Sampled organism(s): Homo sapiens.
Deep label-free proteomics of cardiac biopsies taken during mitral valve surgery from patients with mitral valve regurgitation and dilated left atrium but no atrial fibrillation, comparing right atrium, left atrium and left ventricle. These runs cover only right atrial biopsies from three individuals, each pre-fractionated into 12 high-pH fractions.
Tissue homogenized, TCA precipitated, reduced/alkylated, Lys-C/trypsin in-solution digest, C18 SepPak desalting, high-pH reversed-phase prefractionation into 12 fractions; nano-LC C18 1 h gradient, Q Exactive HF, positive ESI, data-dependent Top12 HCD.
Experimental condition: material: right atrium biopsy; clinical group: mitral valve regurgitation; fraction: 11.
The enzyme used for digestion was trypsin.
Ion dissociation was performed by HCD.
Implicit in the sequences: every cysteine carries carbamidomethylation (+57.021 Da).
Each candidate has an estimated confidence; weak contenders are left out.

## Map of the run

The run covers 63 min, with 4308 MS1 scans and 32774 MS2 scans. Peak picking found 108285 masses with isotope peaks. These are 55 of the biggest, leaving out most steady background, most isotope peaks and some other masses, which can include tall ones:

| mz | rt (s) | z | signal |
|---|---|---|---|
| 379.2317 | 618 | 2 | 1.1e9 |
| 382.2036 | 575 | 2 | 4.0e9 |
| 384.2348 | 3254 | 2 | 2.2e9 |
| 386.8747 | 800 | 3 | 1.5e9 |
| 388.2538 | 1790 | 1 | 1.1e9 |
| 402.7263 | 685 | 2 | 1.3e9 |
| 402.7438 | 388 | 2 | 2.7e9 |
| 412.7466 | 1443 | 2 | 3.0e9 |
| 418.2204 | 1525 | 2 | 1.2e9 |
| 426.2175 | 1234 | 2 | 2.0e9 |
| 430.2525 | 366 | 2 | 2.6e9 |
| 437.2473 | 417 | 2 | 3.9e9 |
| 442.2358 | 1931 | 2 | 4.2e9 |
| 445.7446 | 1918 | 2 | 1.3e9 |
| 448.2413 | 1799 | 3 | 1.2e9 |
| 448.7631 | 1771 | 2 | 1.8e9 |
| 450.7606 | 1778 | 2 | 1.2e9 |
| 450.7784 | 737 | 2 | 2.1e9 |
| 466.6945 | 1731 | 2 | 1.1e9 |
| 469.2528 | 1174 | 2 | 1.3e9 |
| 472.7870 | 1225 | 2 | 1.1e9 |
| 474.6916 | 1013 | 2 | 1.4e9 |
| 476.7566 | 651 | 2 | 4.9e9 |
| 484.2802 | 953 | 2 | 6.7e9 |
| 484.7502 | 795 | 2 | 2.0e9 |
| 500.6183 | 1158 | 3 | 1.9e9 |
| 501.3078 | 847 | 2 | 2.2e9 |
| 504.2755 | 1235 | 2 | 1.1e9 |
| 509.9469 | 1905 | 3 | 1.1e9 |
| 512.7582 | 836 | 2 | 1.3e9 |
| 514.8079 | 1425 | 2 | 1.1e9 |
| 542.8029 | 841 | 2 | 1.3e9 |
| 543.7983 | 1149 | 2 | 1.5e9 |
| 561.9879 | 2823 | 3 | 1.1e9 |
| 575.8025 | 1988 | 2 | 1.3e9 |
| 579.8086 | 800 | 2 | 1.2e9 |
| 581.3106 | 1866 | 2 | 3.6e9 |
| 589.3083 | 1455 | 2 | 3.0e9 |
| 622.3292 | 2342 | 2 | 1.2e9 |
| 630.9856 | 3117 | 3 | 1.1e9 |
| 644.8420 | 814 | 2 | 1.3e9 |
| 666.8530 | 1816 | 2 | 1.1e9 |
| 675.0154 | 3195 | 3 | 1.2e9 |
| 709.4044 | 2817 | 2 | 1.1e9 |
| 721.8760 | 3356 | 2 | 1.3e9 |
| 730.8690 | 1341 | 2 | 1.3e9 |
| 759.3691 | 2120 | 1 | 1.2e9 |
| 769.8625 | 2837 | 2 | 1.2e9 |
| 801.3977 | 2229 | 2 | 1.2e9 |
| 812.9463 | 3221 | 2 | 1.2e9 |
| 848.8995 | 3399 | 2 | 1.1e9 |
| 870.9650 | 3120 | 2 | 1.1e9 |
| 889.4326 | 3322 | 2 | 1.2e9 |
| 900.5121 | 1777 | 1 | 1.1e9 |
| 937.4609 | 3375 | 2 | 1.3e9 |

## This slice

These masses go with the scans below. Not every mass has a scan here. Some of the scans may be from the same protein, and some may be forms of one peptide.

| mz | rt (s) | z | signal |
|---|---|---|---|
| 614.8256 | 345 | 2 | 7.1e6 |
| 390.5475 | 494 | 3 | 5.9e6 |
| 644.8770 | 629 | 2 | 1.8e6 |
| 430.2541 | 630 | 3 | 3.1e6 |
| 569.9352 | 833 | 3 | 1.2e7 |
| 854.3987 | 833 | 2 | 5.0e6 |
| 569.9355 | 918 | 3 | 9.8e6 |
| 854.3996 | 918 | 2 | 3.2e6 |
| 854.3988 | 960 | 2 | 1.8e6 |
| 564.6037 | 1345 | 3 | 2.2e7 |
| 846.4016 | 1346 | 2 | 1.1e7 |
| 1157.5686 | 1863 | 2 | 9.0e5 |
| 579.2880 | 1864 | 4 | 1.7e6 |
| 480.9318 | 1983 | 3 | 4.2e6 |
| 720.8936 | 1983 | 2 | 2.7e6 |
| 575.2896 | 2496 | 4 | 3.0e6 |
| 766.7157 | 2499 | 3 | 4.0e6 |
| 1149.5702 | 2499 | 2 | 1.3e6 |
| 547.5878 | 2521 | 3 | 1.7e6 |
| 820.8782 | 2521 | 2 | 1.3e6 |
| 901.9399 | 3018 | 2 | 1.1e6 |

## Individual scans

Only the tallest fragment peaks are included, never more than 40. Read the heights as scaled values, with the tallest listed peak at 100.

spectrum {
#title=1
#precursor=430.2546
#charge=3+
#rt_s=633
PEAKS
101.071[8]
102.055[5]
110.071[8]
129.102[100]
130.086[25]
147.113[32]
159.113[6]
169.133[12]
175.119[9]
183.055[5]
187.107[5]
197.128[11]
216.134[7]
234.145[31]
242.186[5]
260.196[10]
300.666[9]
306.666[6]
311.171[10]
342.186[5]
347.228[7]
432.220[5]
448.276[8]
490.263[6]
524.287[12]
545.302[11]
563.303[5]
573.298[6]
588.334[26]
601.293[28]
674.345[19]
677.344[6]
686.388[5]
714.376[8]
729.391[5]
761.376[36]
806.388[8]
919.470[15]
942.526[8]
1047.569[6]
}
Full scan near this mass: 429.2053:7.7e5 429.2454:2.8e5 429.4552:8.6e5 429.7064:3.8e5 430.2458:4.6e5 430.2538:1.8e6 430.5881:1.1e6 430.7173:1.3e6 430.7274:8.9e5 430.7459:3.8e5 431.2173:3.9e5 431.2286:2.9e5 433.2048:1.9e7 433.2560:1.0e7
Possible peptides: {"IKKLENDTISK": 0.99}
From: Coiled-coil domain-containing protein 6 (CCDC6, Q16204)
Assignments: 102.055 imm E; 129.102 y1-H2O+; 130.086 y1-NH3+; 147.113 y1+; 216.134 y2-H2O+; 234.145 y2+; 242.186 b2+; 347.228 y3+; 448.276 y4+; 524.287 y9++; 563.303 y5+; 588.334 y10++; 677.344 y6+; 806.388 y7+; 919.470 y8+; 942.526 b8+; 1047.569 y9+

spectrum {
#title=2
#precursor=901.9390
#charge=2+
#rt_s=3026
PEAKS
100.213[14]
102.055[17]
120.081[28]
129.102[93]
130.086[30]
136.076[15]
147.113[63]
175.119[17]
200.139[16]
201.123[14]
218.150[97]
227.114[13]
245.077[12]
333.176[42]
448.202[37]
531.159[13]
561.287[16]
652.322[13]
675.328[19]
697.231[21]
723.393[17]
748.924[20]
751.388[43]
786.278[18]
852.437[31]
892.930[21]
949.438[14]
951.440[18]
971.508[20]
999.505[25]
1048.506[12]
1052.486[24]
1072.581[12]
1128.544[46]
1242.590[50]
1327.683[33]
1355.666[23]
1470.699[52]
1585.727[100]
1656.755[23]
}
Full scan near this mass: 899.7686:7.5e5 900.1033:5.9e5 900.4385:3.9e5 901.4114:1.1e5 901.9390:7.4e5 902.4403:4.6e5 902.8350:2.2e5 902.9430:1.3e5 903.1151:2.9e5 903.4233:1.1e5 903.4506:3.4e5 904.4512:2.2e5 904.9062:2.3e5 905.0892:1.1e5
Possible peptides: {"SRGFGFVTFENIDDAK": 0.99}
From: Cold-inducible RNA-binding protein (CIRBP, Q14011)
Assignments: 102.055 imm E; 120.081 imm F; 129.102 y1-H2O+; 130.086 y1-NH3+; 147.113 y1+; 200.139 y2-H2O+; 201.123 y2-NH3+; 218.150 y2+; 227.114 b2-NH3+; 333.176 y3+; 448.202 y4+; 561.287 y5+; 652.322 b6+; 675.328 y6+; 723.393 a7+; 751.388 b7+; 852.437 b8+; 892.930 p-H2O++; 951.440 y8+; 971.508 a9+; 999.505 b9+; 1052.486 y9+; 1128.544 b10+; 1242.590 b11+; 1327.683 a12+; 1355.666 b12+; 1470.699 b13+; 1585.727 b14+; 1656.755 b15+

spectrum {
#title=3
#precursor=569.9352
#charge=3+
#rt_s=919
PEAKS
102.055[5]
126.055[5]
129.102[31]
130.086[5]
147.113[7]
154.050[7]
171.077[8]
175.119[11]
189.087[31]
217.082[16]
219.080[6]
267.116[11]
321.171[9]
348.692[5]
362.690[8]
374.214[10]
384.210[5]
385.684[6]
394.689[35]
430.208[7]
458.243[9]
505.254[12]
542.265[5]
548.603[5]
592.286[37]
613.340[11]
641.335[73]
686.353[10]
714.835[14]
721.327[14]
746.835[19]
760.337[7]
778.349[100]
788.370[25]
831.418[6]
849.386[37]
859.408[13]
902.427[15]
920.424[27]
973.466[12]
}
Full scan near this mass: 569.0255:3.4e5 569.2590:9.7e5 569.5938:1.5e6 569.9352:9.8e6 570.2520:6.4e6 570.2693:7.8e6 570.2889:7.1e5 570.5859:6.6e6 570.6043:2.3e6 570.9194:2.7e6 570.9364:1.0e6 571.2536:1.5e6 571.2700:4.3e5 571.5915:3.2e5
Possible peptides: {"VREGGAAM(ox)AAGESMAQR": 0.99}
From: Oligoribonuclease, mitochondrial (REXO2, Q9Y3B8)
Assignments: 102.055 imm E; 175.119 y1+; 189.087 internal-ES-CO; 217.082 internal-ES; 219.080 internal-AM(ox); 321.171 b7++; 374.214 y3+; 385.684 b8-H2O++; 394.689 b8++; 430.208 b9++; 505.254 y4+; 548.603 p-CH4SO+++; 592.286 y5+; 613.340 a7+; 641.335 b7+; 721.327 y6+; 760.337 y7-H2O+; 778.349 y7+; 788.370 b8+; 831.418 a9+; 849.386 y8+; 859.408 b9+; 920.424 y9+

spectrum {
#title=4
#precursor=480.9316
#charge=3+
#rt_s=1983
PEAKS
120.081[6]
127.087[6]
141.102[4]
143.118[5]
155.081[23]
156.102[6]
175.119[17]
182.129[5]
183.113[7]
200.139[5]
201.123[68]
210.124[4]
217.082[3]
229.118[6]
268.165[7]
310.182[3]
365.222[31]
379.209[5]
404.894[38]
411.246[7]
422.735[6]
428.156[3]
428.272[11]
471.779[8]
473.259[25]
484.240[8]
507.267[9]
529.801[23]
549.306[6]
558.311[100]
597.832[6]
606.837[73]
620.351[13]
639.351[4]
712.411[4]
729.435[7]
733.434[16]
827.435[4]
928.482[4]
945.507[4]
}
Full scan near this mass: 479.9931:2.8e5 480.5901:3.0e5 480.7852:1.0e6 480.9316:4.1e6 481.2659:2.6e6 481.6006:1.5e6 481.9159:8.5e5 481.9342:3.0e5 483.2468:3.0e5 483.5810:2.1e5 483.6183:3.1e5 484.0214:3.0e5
Possible peptides: {"DIPGLTDTTVPRR": 0.99}
From: Small ribosomal subunit protein eS6 (RPS6, P62753)
Assignments: 127.087 internal-PG-CO; 155.081 internal-PG; 175.119 y1+; 201.123 a2+; 217.082 internal-TD; 229.118 b2+; 268.165 internal-IPG; 365.222 y6++; 404.894 y11+++; 411.246 y3-NH3+; 422.735 y7++; 428.272 y3+; 473.259 y8++; 484.240 internal-PGLTD; 529.801 y9++; 549.306 y10-H2O++; 558.311 y10++; 597.832 y11-H2O++; 606.837 y11++; 712.411 y6-NH3+; 729.435 y6+; 827.435 y7-NH3+; 928.482 y8-NH3+; 945.507 y8+

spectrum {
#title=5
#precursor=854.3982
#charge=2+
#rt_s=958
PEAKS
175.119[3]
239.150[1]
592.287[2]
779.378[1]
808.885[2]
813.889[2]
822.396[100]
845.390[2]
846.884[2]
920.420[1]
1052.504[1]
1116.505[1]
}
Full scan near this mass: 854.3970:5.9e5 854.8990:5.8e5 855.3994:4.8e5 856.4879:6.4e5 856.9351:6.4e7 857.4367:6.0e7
Same neutral mass as scan 3, at another charge. Shared peaks include scan 3's y1+, y5+ and y9+.
Possible peptides: {"VREGGAAM(ox)AAGESMAQR": 0.60}
From: Oligoribonuclease, mitochondrial (REXO2, Q9Y3B8), if the peptide is right
Assignments: 175.119 y1+; 239.150 b2-NH3+; 592.287 y5+; 822.396 p-CH4SO++; 845.390 p-H2O++; 920.420 y9+; 1116.505 b12+

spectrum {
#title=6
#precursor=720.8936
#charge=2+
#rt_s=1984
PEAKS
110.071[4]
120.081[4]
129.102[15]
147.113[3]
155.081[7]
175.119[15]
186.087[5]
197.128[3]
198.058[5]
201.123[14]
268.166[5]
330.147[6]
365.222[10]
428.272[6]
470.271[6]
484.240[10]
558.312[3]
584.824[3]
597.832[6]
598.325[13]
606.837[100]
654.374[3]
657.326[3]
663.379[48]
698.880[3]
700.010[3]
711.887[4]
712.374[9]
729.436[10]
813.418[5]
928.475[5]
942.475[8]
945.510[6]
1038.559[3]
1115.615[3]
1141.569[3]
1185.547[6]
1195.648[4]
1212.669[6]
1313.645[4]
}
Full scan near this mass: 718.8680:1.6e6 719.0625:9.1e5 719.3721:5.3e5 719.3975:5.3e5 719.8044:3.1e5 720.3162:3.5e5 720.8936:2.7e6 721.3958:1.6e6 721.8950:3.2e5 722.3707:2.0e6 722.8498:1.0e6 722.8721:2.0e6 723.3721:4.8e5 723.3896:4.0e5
The same neutral mass as scan 4, at another charge and at about the same time. The peaks in common include scan 4's y1+, y3+, y6+, y6++, y8+, y10++ and y11++.
Possible peptides: {"DIPGLTDTTVPRR": 0.99}
From: Small ribosomal subunit protein eS6 (RPS6, P62753)
Assignments: 155.081 internal-PG; 175.119 y1+; 197.128 internal-VP; 201.123 a2+; 268.166 internal-IPG; 365.222 y6++; 428.272 y3+; 484.240 internal-PGLTD; 558.312 y10++; 597.832 y11-H2O++; 598.325 y11-NH3++; 606.837 y11++; 654.374 y12-H2O++; 663.379 y12++; 711.887 p-H2O++; 712.374 p-NH3++; 729.436 y6+; 945.510 y8+; 1115.615 y10+; 1195.648 y11-NH3+; 1212.669 y11+

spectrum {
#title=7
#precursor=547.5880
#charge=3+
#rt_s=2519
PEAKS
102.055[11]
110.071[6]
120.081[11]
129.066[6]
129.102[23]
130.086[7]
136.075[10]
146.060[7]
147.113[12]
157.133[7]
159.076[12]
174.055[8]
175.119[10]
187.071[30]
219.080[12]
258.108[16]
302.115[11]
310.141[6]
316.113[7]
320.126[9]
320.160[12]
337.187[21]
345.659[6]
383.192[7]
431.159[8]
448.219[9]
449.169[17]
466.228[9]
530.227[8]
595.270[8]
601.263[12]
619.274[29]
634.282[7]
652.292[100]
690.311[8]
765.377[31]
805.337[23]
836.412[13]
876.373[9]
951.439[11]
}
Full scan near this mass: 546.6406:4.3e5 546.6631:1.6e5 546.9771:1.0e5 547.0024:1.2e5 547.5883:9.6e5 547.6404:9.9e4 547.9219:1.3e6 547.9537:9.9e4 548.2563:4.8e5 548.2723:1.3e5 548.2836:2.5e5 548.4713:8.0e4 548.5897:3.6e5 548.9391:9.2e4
Possible peptides: {"M(ox)ATEVAADALGEEW(kyn)K": 0.90}
From: Small ribosomal subunit protein eS6 (RPS6, P62753)
Assignments: 102.055 imm E; 129.102 y1-H2O+; 130.086 y1-NH3+; 147.113 y1+; 159.076 internal-AD-CO; 187.071 internal-AD; 219.080 b2+; 258.108 internal-AAD; 302.115 b3-H2O+; 316.113 internal-GEE; 320.126 b3+; 320.160 y2-NH3+; 337.187 y2+; 383.192 y6++; 431.159 b4-H2O+; 448.219 y3-H2O+; 449.169 b4+; 466.228 y3+; 530.227 b5-H2O+; 595.270 y4+; 601.263 b6-H2O+; 619.274 b6+; 634.282 y5-H2O+; 652.292 y5+; 690.311 b7+; 765.377 y6+; 805.337 b8+; 836.412 y7+; 876.373 b9+; 951.439 y8+

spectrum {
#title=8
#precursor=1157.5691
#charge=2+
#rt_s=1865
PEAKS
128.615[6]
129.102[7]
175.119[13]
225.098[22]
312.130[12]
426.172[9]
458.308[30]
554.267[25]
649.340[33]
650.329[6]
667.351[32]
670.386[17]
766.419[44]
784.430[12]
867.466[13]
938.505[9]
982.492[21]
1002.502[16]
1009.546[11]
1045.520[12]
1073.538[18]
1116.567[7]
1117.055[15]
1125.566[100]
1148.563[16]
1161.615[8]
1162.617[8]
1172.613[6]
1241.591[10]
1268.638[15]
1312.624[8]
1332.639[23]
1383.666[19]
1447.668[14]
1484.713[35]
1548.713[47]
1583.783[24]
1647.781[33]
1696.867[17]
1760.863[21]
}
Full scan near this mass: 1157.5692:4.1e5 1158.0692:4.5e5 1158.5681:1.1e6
Possible peptides: {"SHSNKLVTDCVAAM(ox)NPDAVLR": 0.99}
From: 3'(2'),5'-bisphosphate nucleotidase 1 (BPNT1, O95861)
Assignments: 175.119 y1+; 225.098 b2+; 312.130 b3+; 426.172 b4+; 458.308 y4+; 554.267 b5+; 649.340 b6-H2O+; 650.329 b6-NH3+; 667.351 b6+; 670.386 y6+; 766.419 b7+; 784.430 y7+; 867.466 b8+; 938.505 y9-CH4SO+; 982.492 b9+; 1002.502 y9+; 1009.546 y10-CH4SO+; 1045.520 y19++; 1073.538 y10+; 1125.566 p-CH4SO++; 1148.563 p-H2O++; 1172.613 y11+; 1241.591 b11+; 1268.638 y12-CH4SO+; 1312.624 b12+; 1332.639 y12+; 1383.666 b13+; 1447.668 y13+; 1484.713 y14-CH4SO+; 1548.713 y14+; 1583.783 y15-CH4SO+; 1647.781 y15+; 1696.867 y16-CH4SO+; 1760.863 y16+

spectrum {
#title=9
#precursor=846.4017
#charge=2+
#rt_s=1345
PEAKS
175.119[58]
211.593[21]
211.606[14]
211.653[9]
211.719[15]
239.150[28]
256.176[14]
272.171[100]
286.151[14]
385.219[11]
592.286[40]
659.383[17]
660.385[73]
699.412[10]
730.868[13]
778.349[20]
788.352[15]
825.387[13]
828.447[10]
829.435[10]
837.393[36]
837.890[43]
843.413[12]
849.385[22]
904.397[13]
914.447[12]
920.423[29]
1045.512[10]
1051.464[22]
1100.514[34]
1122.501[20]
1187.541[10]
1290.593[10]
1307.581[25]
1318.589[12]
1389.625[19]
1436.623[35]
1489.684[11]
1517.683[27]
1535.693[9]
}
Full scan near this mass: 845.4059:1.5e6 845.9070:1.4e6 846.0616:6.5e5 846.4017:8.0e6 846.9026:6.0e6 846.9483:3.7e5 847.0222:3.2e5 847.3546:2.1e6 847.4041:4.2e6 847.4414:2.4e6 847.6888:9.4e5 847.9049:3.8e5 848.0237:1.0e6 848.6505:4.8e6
Against scan 3, this peptide measures about 15.99 Da lighter. Recurring here: scan 3's y1+, y5+, y7+, y8+ and y9+. Moved by the same mass: that scan's b9+ to 843.413.
Possible peptides: {"VREGGAAMAAGESMAQR": 0.99}
From: Oligoribonuclease, mitochondrial (REXO2, Q9Y3B8)
Assignments: 175.119 y1+; 239.150 b2-NH3+; 256.176 b2+; 286.151 y2-NH3+; 385.219 b3+; 592.286 y5+; 778.349 y7+; 788.352 y16-NH3++; 837.393 p-H2O++; 837.890 p-NH3++; 843.413 b9+; 849.385 y8+; 914.447 b10+; 920.423 y9+; 1051.464 y10+; 1100.514 b12+; 1122.501 y11+; 1187.541 b13+; 1290.593 a14+; 1307.581 y14+; 1318.589 b14+; 1389.625 b15+; 1436.623 y15+; 1489.684 a16+; 1517.683 b16+

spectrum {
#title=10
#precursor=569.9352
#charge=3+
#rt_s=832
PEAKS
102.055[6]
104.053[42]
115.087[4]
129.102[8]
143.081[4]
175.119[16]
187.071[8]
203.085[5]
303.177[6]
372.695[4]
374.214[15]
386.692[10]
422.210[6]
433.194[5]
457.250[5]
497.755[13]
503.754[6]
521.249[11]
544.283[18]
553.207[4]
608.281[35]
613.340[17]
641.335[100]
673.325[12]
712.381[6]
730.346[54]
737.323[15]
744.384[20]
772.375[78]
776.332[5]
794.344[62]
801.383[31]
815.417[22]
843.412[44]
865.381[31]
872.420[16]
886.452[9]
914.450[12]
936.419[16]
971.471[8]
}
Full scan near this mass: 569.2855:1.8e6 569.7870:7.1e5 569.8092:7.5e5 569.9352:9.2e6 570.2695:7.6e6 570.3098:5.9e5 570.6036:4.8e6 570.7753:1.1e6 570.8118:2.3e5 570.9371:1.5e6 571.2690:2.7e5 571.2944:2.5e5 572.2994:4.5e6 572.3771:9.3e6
The same precursor as scan 3. A modification may sit on another residue here, which would move the fragments between the two sites. Recurring here: that scan's b7+, y1+ and y3+.
Possible peptides: {"VREGGAAMAAGESM(ox)AQR": 0.99}
From: Oligoribonuclease, mitochondrial (REXO2, Q9Y3B8)
Assignments: 102.055 imm E; 104.053 imm M; 115.087 internal-AA-CO; 143.081 internal-AA; 175.119 y1+; 187.071 internal-EG; 203.085 internal-AM; 303.177 y2+; 374.214 y3+; 386.692 b8++; 422.210 b9++; 433.194 y8++; 457.250 y4-CH4SO+; 521.249 y4+; 544.283 y5-CH4SO+; 608.281 y5+; 613.340 a7+; 641.335 b7+; 673.325 y6-CH4SO+; 730.346 y7-CH4SO+; 737.323 y6+; 744.384 a8+; 772.375 b8+; 776.332 y7-H2O+; 794.344 y7+; 801.383 y8-CH4SO+; 815.417 a9+; 843.412 b9+; 865.381 y8+; 872.420 y9-CH4SO+; 886.452 a10+; 914.450 b10+; 936.419 y9+; 971.471 b11+

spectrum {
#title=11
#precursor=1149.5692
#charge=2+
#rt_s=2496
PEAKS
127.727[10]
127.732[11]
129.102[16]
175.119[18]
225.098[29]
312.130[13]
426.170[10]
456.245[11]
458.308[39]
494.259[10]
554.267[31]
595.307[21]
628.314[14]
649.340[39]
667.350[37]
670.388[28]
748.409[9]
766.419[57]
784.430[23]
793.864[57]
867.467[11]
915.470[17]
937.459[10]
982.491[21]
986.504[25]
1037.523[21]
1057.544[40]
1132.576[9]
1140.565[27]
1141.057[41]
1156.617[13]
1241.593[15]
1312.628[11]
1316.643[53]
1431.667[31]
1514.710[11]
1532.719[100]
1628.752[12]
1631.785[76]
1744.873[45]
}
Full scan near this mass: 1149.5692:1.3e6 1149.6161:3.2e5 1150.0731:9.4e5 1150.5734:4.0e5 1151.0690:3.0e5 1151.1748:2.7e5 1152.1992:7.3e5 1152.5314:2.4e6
Against scan 8, this peptide measures about 16.00 Da lighter. Shared peaks include that scan's b8+, b9+, b11+, b12+, y1+, y4+, y6+ and y7+. Shifted by that mass: scan 8's y9+ to 986.504, y10+ to 1057.544, y11+ to 1156.617, y12+ to 1316.643, y13+ to 1431.667.
Possible peptides: {"SHSNKLVTDCVAAMNPDAVLR": 0.99}
From: 3'(2'),5'-bisphosphate nucleotidase 1 (BPNT1, O95861)
Assignments: 175.119 y1+; 225.098 b2+; 312.130 b3+; 426.170 b4+; 458.308 y4+; 554.267 b5+; 649.340 b6-H2O+; 667.350 b6+; 670.388 y6+; 748.409 b7-H2O+; 766.419 b7+; 784.430 y7+; 867.467 b8+; 915.470 y8+; 982.491 b9+; 986.504 y9+; 1037.523 y19++; 1057.544 y10+; 1140.565 p-H2O++; 1141.057 p-NH3++; 1156.617 y11+; 1241.593 b11+; 1312.628 b12+; 1316.643 y12+; 1431.667 y13+; 1514.710 b14+; 1532.719 y14+; 1628.752 b15+; 1631.785 y15+; 1744.873 y16+

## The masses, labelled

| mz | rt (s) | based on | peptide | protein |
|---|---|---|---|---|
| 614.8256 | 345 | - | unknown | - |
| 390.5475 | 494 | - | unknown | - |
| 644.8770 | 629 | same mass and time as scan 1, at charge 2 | IKKLENDTISK | CCDC6 |
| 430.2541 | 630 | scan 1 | IKKLENDTISK | CCDC6 |
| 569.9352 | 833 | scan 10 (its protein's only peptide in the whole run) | VREGGAAMAAGESM(ox)AQR | REXO2 (rests on one peptide) |
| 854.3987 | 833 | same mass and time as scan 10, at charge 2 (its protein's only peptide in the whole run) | VREGGAAMAAGESM(ox)AQR | REXO2 (rests on one peptide) |
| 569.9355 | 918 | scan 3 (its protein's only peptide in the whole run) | VREGGAAM(ox)AAGESMAQR | REXO2 (rests on one peptide) |
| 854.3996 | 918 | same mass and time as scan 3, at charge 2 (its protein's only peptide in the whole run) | VREGGAAM(ox)AAGESMAQR | REXO2 (rests on one peptide) |
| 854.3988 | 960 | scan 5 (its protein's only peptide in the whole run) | VREGGAAM(ox)AAGESMAQR (uncertain) | REXO2, if the peptide is right (rests on one peptide) |
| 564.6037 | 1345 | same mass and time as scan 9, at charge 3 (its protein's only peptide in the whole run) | VREGGAAMAAGESMAQR | REXO2 (rests on one peptide) |
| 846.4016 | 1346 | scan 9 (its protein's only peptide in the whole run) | VREGGAAMAAGESMAQR | REXO2 (rests on one peptide) |
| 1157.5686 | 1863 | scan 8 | SHSNKLVTDCVAAM(ox)NPDAVLR | BPNT1 |
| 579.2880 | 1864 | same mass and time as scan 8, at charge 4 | SHSNKLVTDCVAAM(ox)NPDAVLR | BPNT1 |
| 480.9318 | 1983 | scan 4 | DIPGLTDTTVPRR | RPS6 |
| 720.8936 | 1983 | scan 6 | DIPGLTDTTVPRR | RPS6 |
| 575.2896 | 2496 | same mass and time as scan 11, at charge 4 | SHSNKLVTDCVAAMNPDAVLR | BPNT1 |
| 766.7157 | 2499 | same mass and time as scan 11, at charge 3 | SHSNKLVTDCVAAMNPDAVLR | BPNT1 |
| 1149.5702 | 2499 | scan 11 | SHSNKLVTDCVAAMNPDAVLR | BPNT1 |
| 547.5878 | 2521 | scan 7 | M(ox)ATEVAADALGEEW(kyn)K | RPS6 |
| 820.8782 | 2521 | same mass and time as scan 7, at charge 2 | M(ox)ATEVAADALGEEW(kyn)K | RPS6 |
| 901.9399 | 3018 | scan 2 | SRGFGFVTFENIDDAK | CIRBP |

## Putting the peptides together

- Scans 4, 6 and 7: 2 peptides of Small ribosomal subunit protein eS6 (RPS6, P62753). These scans cover residues 32-46 and 120-132 of its 249 residues.